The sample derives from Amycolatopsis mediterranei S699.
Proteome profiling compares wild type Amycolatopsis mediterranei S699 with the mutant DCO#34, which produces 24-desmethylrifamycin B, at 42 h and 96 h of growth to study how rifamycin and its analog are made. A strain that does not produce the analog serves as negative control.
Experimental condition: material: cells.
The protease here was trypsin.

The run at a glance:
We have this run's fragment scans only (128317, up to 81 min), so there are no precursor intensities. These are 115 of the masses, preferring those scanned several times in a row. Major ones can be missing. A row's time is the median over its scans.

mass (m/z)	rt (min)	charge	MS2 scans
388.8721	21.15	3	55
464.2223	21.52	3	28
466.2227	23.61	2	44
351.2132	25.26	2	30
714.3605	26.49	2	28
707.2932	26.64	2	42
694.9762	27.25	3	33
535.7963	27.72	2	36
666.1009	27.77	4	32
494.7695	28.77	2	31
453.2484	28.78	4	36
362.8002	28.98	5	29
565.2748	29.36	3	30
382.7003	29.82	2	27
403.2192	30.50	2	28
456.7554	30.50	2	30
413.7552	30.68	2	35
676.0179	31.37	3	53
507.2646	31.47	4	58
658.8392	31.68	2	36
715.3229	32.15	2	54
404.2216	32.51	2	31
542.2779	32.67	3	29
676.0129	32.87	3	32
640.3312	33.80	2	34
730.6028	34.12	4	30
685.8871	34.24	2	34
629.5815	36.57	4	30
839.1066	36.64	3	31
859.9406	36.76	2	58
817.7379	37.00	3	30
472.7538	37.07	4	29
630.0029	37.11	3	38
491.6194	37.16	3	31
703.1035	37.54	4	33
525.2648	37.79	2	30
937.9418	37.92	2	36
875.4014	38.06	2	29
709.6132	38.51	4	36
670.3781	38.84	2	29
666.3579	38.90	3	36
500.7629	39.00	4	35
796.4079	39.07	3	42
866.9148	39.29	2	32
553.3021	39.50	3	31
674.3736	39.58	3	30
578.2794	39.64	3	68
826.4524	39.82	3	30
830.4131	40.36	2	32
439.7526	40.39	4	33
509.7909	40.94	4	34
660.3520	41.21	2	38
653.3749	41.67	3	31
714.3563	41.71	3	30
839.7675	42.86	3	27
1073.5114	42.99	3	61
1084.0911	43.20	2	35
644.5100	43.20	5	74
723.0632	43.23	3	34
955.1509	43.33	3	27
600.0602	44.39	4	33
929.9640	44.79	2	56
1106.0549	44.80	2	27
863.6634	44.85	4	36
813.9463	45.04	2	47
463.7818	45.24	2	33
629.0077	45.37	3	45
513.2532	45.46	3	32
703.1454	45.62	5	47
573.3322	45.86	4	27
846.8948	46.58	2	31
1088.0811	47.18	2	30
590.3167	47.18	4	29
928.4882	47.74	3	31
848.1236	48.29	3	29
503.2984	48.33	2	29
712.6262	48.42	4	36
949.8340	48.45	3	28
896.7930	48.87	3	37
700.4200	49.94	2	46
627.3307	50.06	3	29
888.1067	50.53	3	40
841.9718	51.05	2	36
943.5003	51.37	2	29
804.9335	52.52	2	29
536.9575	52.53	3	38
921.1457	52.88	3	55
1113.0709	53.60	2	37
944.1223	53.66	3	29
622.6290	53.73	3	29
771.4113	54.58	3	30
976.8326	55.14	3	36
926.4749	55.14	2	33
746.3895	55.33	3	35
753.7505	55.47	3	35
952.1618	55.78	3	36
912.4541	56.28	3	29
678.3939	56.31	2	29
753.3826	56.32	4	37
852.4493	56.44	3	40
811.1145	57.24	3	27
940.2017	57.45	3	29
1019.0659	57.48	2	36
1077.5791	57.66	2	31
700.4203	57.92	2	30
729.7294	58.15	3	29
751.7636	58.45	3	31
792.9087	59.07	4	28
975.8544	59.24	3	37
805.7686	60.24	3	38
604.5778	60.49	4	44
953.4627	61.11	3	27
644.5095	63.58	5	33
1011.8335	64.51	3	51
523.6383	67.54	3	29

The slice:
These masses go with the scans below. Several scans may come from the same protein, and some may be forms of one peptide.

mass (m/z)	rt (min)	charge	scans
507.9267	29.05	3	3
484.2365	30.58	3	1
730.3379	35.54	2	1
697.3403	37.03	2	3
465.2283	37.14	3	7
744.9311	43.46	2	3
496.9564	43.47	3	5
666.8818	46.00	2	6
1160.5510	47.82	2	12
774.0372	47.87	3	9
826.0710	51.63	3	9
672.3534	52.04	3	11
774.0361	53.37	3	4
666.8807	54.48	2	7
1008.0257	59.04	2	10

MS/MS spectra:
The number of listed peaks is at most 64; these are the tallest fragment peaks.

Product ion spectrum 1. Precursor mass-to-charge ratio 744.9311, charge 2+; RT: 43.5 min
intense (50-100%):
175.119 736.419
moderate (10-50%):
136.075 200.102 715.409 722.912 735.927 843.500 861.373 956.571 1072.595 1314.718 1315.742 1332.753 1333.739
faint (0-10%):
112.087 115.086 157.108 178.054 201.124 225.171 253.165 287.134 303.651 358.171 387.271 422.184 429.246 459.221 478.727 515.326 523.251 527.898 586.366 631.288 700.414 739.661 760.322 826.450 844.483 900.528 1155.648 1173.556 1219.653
Interpretation: RIFPSVVTITAER
Chance of being right: 99%
Other contenders: none in contention
Peak labels:
112.087,imm. R-NH3
157.108,y1-H2O
175.119,y1
201.124,int. VT
253.165,b2-NH3
287.134,y2-NH3
358.171,y3-NH3
459.221,y4-NH3
700.414,b6
735.927,precursor-H2O++
736.419,precursor-NH3++
900.528,b8
1072.595,y10
1219.653,y11
1332.753,y12

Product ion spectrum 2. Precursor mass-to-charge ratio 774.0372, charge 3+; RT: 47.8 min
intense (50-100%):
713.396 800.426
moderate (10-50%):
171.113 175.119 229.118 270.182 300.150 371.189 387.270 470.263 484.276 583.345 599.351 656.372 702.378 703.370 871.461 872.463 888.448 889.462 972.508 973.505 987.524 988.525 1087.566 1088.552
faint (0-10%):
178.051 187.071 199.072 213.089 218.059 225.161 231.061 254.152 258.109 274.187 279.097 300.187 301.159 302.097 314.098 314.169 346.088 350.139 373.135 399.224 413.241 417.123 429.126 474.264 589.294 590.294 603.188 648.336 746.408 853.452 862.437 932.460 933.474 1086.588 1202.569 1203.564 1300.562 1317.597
Interpretation: VAVEALYDAADDDTASGGPDLVR
Chance of being right: 99%
Other contenders: none in contention
Peak labels:
171.113,b2
175.119,y1
187.071,int. DA
213.089,int. PD
229.118,int. VE
231.061,int. DD
258.109,int. DAA
270.182,b3
274.187,y2
279.097,int. YD
302.097,int. ADD
314.169,int. EAL
346.088,int. DDD
371.189,int. AVEA
373.135,int. DAAD
387.270,y3
399.224,b4
413.241,int. VEAL
417.123,int. ADDD
470.263,b5
583.345,b6
599.351,y5
656.372,y6
713.396,y7
746.408,b7
800.426,y8
853.452,y9-H2O
871.461,y9
872.463,y9 iso1
932.460,b9
972.508,y10
973.505,y10 iso1
1202.569,y12
1203.564,y12 iso1
1300.562,y13-NH3
1317.597,y13
Likely interfering peptide: GC(cam)DQVVWLDAVER/2 at m/z 773.87, with b2 218.059, y4 474.264, y5 589.294, y6 702.378, y8 987.524, y9 1086.588

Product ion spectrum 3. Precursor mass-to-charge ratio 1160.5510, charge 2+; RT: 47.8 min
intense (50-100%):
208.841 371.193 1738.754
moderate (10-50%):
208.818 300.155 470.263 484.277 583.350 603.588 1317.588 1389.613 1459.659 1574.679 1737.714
The same neutral mass as scan 2, at another charge and at about the same time. The peaks in common include scan 2's b5, b6 and y13.
Interpretation: VAVEALYDAADDDTASGGPDLVR
Chance of being right: 60%
Other contenders: none in contention
Peak labels:
300.155,int. AVE
371.193,int. AVEA
470.263,b5
583.350,b6
1317.588,y13
1459.659,y15
1574.679,y16

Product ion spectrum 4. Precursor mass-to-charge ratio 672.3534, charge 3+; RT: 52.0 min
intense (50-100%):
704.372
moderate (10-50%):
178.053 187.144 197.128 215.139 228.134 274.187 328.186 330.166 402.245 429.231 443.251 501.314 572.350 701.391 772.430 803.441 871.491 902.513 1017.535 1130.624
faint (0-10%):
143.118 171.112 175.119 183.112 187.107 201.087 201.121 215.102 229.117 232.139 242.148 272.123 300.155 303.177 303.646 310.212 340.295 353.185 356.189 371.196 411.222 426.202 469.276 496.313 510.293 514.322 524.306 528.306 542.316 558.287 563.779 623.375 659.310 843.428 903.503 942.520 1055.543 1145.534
Interpretation: GAVQLSESETAAVAEAVVAGR
Chance of being right: 99%
Other contenders: none in contention
Peak labels:
175.119,y1
228.134,b3
232.139,y2
242.148,int. AAV
272.123,int. AEA
300.155,int. VAE
303.177,y3
330.166,int. LSE
356.189,b4
402.245,y4
469.276,b5
501.314,y5
572.350,y6
701.391,y7
772.430,y8
871.491,y9

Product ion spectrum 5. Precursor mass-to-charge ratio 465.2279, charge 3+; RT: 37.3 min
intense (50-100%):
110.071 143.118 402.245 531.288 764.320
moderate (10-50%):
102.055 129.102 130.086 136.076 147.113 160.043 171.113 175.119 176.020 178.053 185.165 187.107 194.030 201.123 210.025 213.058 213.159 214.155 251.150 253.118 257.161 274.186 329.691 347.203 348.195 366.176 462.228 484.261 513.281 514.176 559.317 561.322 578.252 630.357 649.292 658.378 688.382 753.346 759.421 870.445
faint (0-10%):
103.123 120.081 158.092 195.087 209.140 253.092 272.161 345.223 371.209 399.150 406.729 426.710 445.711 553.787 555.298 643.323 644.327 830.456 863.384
Interpretation: LHDPDADVEGAVR
Chance of being right: 99%
Other contenders: none in contention
Peak labels:
102.055,imm. E
110.071,imm. H
143.118,int. AV-CO
158.092,y1-NH3
171.113,int. AV
175.119,y1
251.150,b2
253.092,int. HD
257.161,y2-NH3
274.186,y2
345.223,y3
366.176,b3
399.150,int. DPDA
402.245,y4
513.281,y5-H2O
531.288,y5
578.252,b5
630.357,y6
649.292,b6
764.320,b7
863.384,b8

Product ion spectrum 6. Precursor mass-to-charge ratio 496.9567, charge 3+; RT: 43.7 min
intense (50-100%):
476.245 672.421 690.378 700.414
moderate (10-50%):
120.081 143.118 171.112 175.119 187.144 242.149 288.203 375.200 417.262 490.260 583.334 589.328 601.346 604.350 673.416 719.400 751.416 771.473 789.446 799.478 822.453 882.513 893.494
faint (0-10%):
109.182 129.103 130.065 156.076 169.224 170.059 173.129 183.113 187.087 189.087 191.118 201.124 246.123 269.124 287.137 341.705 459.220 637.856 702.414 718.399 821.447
Interpretation: RIFPSVVTITAER
Chance of being right: 99%
Other contenders: none in contention
Peak labels:
120.081,imm. F
173.129,int. VT-CO
175.119,y1
183.113,int. VT-H2O
201.124,int. VT
287.137,y2-NH3
341.705,b6-H2O++
375.200,y3
417.262,b3
459.220,y4-NH3
476.245,y4
583.334,b5-H2O
589.328,y5
601.346,b5
672.421,a6
690.378,y6
700.414,b6
789.446,y7
799.478,b7
882.513,b8-H2O

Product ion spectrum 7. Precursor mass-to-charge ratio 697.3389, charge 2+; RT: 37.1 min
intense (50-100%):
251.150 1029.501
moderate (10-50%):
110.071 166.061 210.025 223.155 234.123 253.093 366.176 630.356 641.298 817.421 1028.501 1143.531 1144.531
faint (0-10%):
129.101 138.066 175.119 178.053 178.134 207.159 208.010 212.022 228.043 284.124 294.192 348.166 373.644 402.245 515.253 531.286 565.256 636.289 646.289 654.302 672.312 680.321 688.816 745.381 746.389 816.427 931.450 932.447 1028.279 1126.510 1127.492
Same neutral mass as scan 5, at another charge and at about the same time. Recurring here: scan 5's b2, b3, y1, y4, y5 and y6.
Interpretation: LHDPDADVEGAVR
Chance of being right: 99%
Other contenders: none in contention
Peak labels:
110.071,imm. H
175.119,y1
223.155,a2
251.150,b2
253.093,int. HD
284.124,int. PDA
348.166,b3-H2O
366.176,b3
402.245,y4
531.286,y5
630.356,y6
745.381,y7
816.427,y8
931.450,y9
1028.501,y10
1143.531,y11

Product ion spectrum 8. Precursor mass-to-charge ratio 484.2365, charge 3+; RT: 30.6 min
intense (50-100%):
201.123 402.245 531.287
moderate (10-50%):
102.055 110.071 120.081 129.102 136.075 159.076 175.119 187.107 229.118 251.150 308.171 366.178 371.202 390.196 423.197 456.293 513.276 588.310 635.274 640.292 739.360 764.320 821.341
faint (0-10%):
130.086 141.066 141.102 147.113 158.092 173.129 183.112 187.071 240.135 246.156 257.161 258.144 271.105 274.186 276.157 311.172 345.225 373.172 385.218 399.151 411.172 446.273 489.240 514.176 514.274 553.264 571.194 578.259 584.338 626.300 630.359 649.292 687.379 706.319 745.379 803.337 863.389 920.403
Interpretation: LH(cam)DPDADVEGAVR
Chance of being right: 30%
Other contenders: (cam)-LHDPDADVEGAVR (20%); LHD(cam)PDADVEGAVR (15%); LHDPD(cam)ADVEGAVR (10%)
These differ only in where the modification sits.
Peak labels under the best match:
102.055,imm. E
110.071,imm. H
158.092,y1-NH3
159.076,int. DA-CO
175.119,y1
187.071,int. DA
201.123,int. VE-CO
229.118,int. VE
257.161,y2-NH3
274.186,y2
308.171,b2
345.225,y3
385.218,y4-NH3
399.151,int. DPDA
402.245,y4
411.172,b7++
423.197,b3
513.276,y5-H2O
531.287,y5
630.359,y6
635.274,b5
706.319,b6
745.379,y7
803.337,b7-H2O
821.341,b7
920.403,b8

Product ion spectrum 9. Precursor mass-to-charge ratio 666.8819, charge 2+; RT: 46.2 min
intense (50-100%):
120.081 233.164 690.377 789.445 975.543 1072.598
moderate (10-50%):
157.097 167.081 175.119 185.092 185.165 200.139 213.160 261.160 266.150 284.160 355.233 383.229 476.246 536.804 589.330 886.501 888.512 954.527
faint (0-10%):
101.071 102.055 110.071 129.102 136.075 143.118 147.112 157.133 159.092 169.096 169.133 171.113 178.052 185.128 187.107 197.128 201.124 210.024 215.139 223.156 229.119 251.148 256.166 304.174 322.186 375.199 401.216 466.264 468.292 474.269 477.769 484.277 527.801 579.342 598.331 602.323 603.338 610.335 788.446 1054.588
Against scan 6, the neutral mass is about 156.10 Da lighter. The peaks in common include that scan's y1, y3, y4, y5, y6 and y7. Shifted by that mass: that scan's b3 to 261.160 (b2 here).
Interpretation: IFPSVVTITAER
Chance of being right: 99%
Other contenders: none in contention
Peak labels:
102.055,imm. E
120.081,imm. F
157.097,int. PS-CO
167.081,int. PS-H2O
169.096,int. SV-H2O
175.119,y1
185.092,int. PS
187.107,int. SV
197.128,int. TI-H2O
201.124,int. VT
215.139,int. TI
233.164,a2
261.160,b2
266.150,int. PSV-H2O
284.160,int. PSV
375.199,y3
383.229,int. PSVV
476.246,y4
484.277,int. PSVVT
527.801,y10-H2O++
536.804,y10++
589.330,y5
610.335,y11++
690.377,y6
789.445,y7
888.512,y8
975.543,y9
1054.588,y10-H2O
1072.598,y10

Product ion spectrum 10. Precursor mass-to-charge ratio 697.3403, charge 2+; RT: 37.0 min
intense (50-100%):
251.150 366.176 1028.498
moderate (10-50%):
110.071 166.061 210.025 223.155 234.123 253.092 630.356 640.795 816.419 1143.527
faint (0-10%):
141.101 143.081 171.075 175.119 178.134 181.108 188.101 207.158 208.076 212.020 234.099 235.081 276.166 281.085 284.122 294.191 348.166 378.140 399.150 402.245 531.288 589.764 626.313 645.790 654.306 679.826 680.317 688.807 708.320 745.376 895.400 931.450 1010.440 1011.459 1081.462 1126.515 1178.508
The same precursor as scan 7 and at about the same time. Shared peaks include that scan's y4, y5, y6, y7, y8, y9, y10 and y11.
Interpretation: LHDPDADVEGAVR
Chance of being right: 99%
Other contenders: none in contention
Peak labels:
110.071,imm. H
175.119,y1
223.155,a2
251.150,b2
253.092,int. HD
284.122,int. PDA
348.166,b3-H2O
366.176,b3
399.150,int. DPDA
402.245,y4
531.288,y5
630.356,y6
640.795,y12++
745.376,y7
816.419,y8
931.450,y9
1028.498,y10
1143.527,y11

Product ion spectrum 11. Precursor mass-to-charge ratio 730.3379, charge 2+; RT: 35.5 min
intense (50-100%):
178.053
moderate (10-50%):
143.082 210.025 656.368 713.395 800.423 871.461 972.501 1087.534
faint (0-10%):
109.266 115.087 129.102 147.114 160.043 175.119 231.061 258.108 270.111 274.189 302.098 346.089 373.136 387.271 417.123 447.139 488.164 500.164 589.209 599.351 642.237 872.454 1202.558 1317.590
Compared with scan 2, the neutral mass is about 860.43 Da lighter. Recurring here: scan 2's y5, y6, y7, y8, y9, y10, y12 and y13.
Interpretation: AADDDTASGGPDLVR
Chance of being right: 99%
Other contenders: none in contention
Peak labels:
115.087,a2
143.082,b2
175.119,y1
231.061,int. DD
258.108,b3
270.111,int. GPD
274.189,y2
302.098,int. ADD
346.089,int. DDD
373.136,b4
387.271,y3
417.123,int. ADDD
447.139,int. DDDT
488.164,b5
589.209,b6
599.351,y5
642.237,b7-H2O
656.368,y6
713.395,y7
800.423,y8
871.461,y9
972.501,y10
1087.534,y11
1202.558,y12
1317.590,y13

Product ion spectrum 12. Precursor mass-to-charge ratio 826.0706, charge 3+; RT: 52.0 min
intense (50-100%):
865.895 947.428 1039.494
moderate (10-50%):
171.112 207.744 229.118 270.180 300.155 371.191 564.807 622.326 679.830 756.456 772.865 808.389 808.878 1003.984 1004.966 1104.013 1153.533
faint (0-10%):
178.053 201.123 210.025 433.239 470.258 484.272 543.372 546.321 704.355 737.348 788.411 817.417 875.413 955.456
Relative to scan 2, this peptide measures about 156.10 Da heavier. Shared peaks include that scan's b2, b3 and b5. Moved by the same mass: scan 2's y3 to 543.372 (y4 here).
Interpretation: VAVEALYDAADDDTASGGPDLVRR
Chance of being right: 99%
Other contenders: none in contention
Peak labels:
171.112,b2
201.123,int. VE-CO
229.118,int. VE
270.180,b3
300.155,int. AVE
371.191,int. AVEA
470.258,b5
543.372,y4
564.807,y11++
622.326,y12++
679.830,y13++
737.348,y14++
772.865,y15++
808.389,y16++
865.895,y17++
947.428,y18++
1003.984,y19++
1039.494,y20++
1104.013,y21++
1153.533,y22++

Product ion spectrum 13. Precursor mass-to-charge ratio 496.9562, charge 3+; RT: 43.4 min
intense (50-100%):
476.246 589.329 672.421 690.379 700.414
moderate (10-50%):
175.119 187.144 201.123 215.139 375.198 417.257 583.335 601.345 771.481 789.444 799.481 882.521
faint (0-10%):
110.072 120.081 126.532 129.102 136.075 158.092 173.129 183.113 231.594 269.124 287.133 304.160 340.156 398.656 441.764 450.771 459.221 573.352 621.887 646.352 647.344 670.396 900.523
Same neutral mass as scan 1, in a different charge state and at about the same time. Shared peaks include scan 1's b6, b8 and y1.
Interpretation: RIFPSVVTITAER
Chance of being right: 99%
Other contenders: none in contention
Peak labels:
120.081,imm. F
158.092,y1-NH3
173.129,int. VT-CO
175.119,y1
183.113,int. VT-H2O
187.144,int. TI-CO
201.123,int. VT
215.139,int. TI
287.133,y2-NH3
304.160,y2
375.198,y3
417.257,b3
441.764,b8-H2O++
450.771,b8++
459.221,y4-NH3
476.246,y4
573.352,a5
583.335,b5-H2O
589.329,y5
601.345,b5
672.421,a6
690.379,y6
700.414,b6
771.481,a7
789.444,y7
799.481,b7
882.521,b8-H2O
900.523,b8

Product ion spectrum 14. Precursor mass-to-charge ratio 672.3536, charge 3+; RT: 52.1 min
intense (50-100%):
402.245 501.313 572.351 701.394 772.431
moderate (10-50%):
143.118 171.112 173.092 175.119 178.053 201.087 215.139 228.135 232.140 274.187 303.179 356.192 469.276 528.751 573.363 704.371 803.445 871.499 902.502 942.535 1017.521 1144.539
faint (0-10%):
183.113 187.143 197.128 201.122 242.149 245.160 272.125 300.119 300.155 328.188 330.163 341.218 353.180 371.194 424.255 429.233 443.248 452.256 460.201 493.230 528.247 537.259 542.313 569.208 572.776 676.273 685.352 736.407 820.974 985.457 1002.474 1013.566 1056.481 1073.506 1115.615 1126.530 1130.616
The same precursor as scan 4 and at about the same time. The peaks in common include scan 4's y2, y3, y4, y5, y6, y7, y8 and y9.
Interpretation: GAVQLSESETAAVAEAVVAGR
Chance of being right: 99%
Other contenders: none in contention
Peak labels:
143.118,int. AV-CO
171.112,int. AV
173.092,int. TA
175.119,y1
183.113,int. LS-H2O
201.087,int. AE
201.122,int. LS
228.135,b3
232.140,y2
242.149,int. QL
272.125,int. AEA
300.155,int. VAE
303.179,y3
330.163,int. LSE
341.218,int. VQL
356.192,b4
371.194,int. AVAE
402.245,y4
469.276,b5
501.313,y5
572.351,y6
685.352,b7
701.394,y7
772.431,y8
871.499,y9
942.535,y10
985.457,b10-NH3
1002.474,b10
1013.566,y11
1056.481,b11-NH3
1073.506,b11
1126.530,b12-H2O
1144.539,b12

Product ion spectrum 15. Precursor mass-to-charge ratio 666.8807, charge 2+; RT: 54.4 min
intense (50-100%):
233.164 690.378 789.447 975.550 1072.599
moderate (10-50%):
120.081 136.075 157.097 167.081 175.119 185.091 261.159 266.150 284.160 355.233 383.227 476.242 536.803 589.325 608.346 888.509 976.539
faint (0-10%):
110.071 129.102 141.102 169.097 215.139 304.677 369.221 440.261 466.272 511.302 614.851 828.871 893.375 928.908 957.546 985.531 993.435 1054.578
The same precursor as scan 9, but 8 min later. Shared peaks include scan 9's y4, y5, y6, y7, y8, y9, y10 and y10++.
Interpretation: IFPSVVTITAER
Chance of being right: 99%
Other contenders: none in contention
Peak labels:
120.081,imm. F
157.097,int. PS-CO
167.081,int. PS-H2O
175.119,y1
185.091,int. PS
215.139,int. TI
233.164,a2
261.159,b2
266.150,int. PSV-H2O
284.160,int. PSV
383.227,int. PSVV
476.242,y4
536.803,y10++
589.325,y5
690.378,y6
789.447,y7
888.509,y8
957.546,y9-H2O
975.550,y9
1054.578,y10-H2O
1072.599,y10

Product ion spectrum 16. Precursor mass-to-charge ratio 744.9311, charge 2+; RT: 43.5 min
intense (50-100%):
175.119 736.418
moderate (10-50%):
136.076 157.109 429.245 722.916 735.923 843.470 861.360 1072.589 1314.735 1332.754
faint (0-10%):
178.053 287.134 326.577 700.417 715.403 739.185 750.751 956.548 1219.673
The same precursor as scan 1 and at about the same time. The peaks in common include scan 1's b6, y1, y10, y11 and y12.
Interpretation: RIFPSVVTITAER
Chance of being right: 90%
Other contenders: none in contention
Peak labels:
157.109,y1-H2O
175.119,y1
287.134,y2-NH3
700.417,b6
735.923,precursor-H2O++
736.418,precursor-NH3++
1072.589,y10
1219.673,y11
1314.735,b12
1332.754,y12

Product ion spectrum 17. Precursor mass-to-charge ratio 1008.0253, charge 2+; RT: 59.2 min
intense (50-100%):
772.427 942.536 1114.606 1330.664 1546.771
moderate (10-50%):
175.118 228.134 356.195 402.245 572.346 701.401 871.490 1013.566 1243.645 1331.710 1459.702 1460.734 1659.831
The same neutral mass as scan 4, at another charge, but 7 min later. Recurring here: scan 4's b3, b4, y1, y4, y6, y7, y8 and y9.
Interpretation: GAVQLSESETAAVAEAVVAGR
Chance of being right: 99%
Other contenders: none in contention
Peak labels:
175.118,y1
228.134,b3
356.195,b4
402.245,y4
572.346,y6
701.401,y7
772.427,y8
871.490,y9
942.536,y10
1013.566,y11
1114.606,y12
1243.645,y13
1546.771,y16
1659.831,y17

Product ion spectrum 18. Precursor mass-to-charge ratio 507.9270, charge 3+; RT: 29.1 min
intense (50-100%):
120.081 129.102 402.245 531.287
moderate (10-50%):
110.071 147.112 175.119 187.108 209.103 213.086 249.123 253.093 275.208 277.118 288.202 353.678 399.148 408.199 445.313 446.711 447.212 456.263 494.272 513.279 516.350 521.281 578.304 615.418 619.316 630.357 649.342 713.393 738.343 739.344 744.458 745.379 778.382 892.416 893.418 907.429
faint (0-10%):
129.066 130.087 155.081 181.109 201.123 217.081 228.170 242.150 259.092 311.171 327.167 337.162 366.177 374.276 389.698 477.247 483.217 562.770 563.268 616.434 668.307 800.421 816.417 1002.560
Relative to scan 10, the neutral mass is about 128.09 Da heavier. Recurring here: that scan's y1, y4, y5, y6, y7 and y8. Moved by the same mass: scan 10's b3 to 494.272 (b4 here).
Interpretation: KLHDPDADVEGAVR
Chance of being right: 99%
Other contenders: none in contention
Peak labels:
110.071,imm. H
175.119,y1
353.678,b6++
366.177,int. LHD
399.148,int. DPDA
402.245,y4
446.711,b8++
477.247,b4-NH3
494.272,b4
513.279,y5-H2O
531.287,y5
630.357,y6
745.379,y7
816.417,y8
892.416,b8
Likely interfering peptide: AHGAALGAEEVAAVKK/3 at m/z 507.95, with y1 147.112, b2 209.103, y2 275.208, b4 337.162, y3 374.276, b5 408.199, y4 445.313, y5 516.350, b6 521.281, b7 578.304, y6 615.418, b8 649.342, y7 744.458, b9 778.382, b10 907.429

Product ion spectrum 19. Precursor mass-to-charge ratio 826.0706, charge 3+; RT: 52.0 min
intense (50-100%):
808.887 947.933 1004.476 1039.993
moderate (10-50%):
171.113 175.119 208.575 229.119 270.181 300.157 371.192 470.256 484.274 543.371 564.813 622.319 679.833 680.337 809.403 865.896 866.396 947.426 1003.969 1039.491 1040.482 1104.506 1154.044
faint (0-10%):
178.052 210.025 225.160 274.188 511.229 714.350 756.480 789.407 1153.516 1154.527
The same precursor as scan 12 and at about the same time. The peaks in common include that scan's y4, y11++, y12++, y13++, y17++, y18++, y19++ and y20++.
Interpretation: VAVEALYDAADDDTASGGPDLVRR
Chance of being right: 90%
Other contenders: none in contention
Peak labels:
171.113,b2
175.119,y1
270.181,b3
371.192,int. AVEA
470.256,b5
543.371,y4
564.813,y11++
622.319,y12++
679.833,y13++
680.337,y13++ iso1
865.896,y17++
866.396,y17++ iso1
947.426,y18++
1003.969,y19++
1039.491,y20++

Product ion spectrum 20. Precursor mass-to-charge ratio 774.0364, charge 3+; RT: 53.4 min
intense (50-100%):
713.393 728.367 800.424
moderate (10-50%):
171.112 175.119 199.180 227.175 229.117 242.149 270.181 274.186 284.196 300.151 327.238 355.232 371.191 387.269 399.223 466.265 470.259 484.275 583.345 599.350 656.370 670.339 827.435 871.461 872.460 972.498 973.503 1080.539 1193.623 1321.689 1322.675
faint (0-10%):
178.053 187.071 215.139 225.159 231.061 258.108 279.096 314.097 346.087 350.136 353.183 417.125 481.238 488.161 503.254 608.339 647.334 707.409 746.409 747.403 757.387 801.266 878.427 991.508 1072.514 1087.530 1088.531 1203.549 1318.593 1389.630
The same precursor as scan 2, but 6 min later. Shared peaks include scan 2's y1, y2, y3, y5, y6, y7, y8 and y9.
Interpretation: VAVEALYDAADDDTASGGPDLVR
Chance of being right: 99%
Other contenders: none in contention
Peak labels:
171.112,b2
175.119,y1
187.071,int. DA
229.117,int. VE
231.061,int. DD
258.108,int. DAA
270.181,b3
274.186,y2
279.096,int. YD
346.087,int. DDD
350.136,int. YDA
371.191,int. AVEA
387.269,y3
399.223,b4
417.125,int. ADDD
470.259,b5
583.345,b6
599.350,y5
656.370,y6
713.393,y7
746.409,b7
800.424,y8
871.461,y9
872.460,y9 iso1
1087.530,y11
1088.531,y11 iso1

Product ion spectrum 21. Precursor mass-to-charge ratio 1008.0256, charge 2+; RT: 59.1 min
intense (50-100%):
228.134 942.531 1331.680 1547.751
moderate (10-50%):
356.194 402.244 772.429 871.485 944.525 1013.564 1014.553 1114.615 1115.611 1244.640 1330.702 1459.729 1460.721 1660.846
The same precursor as scan 17 and at about the same time. Recurring here: scan 17's b3, b4, y4, y8, y9, y10, y11 and y12.
Interpretation: GAVQLSESETAAVAEAVVAGR
Chance of being right: 99%
Other contenders: none in contention
Peak labels:
228.134,b3
356.194,b4
402.244,y4
772.429,y8
871.485,y9
942.531,y10
1013.564,y11
1114.615,y12
1115.611,y12 iso1
1330.702,y14
1459.729,y15
1460.721,y15 iso1

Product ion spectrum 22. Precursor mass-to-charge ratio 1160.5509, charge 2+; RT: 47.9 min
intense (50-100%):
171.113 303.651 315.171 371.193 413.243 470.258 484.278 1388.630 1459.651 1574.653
Interpretation: VAVEALYDAADDDTASGGPDLVR
Chance of being right: 60%
Other contenders: none in contention
Peak labels:
171.113,b2
371.193,int. AVEA
470.258,b5
1388.630,y14
1459.651,y15

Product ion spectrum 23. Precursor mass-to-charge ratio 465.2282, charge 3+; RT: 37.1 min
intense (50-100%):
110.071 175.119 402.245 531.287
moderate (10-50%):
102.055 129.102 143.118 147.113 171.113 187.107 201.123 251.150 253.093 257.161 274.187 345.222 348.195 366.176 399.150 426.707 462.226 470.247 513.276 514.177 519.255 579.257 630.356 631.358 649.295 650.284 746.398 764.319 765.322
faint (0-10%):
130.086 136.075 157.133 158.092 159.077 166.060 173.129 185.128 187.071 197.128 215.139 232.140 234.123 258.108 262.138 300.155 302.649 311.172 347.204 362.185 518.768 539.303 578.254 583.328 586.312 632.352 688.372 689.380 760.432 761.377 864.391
Same neutral mass as scan 7, in a different charge state and at about the same time. Recurring here: that scan's b2, b3, y1, y4, y5 and y6.
Interpretation: LHDPDADVEGAVR
Chance of being right: 99%
Other contenders: none in contention
Peak labels:
102.055,imm. E
110.071,imm. H
143.118,int. AV-CO
158.092,y1-NH3
159.077,int. DA-CO
171.113,int. AV
175.119,y1
187.071,int. DA
251.150,b2
253.093,int. HD
257.161,y2-NH3
258.108,int. EGA
274.187,y2
345.222,y3
366.176,b3
399.150,int. DPDA
402.245,y4
513.276,y5-H2O
531.287,y5
578.254,b5
630.356,y6
649.295,b6
764.319,b7

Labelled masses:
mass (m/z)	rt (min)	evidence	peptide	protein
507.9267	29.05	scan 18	KLHDPDADVEGAVR	prcB
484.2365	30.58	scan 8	LH(cam)DPDADVEGAVR (only a guess)	prcB, if the peptide is right
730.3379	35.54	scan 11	AADDDTASGGPDLVR	prcB
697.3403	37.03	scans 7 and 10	LHDPDADVEGAVR	prcB
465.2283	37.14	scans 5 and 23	LHDPDADVEGAVR	prcB
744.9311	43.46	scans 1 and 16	RIFPSVVTITAER	prcB
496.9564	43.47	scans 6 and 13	RIFPSVVTITAER	prcB
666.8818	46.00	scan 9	IFPSVVTITAER	prcB
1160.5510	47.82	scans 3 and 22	VAVEALYDAADDDTASGGPDLVR (uncertain)	prcB, if the peptide is right
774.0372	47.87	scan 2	VAVEALYDAADDDTASGGPDLVR	prcB
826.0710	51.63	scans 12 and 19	VAVEALYDAADDDTASGGPDLVRR	prcB
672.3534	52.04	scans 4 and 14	GAVQLSESETAAVAEAVVAGR	prcB
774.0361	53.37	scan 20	VAVEALYDAADDDTASGGPDLVR	prcB
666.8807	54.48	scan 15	IFPSVVTITAER	prcB
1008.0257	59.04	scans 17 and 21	GAVQLSESETAAVAEAVVAGR	prcB

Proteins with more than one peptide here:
- Scans 1, 2, 4, 5, 6, 7, 9, 10, 11, 12, 13, 14, 15, 16, 17, 18, 19, 20, 21 and 23: 8 peptides of Proteasome subunit beta (prcB, A0A9R0NZH1). These scans cover residues 205-275 of its 284 residues. Scans 3, 8 and 22 may belong here too.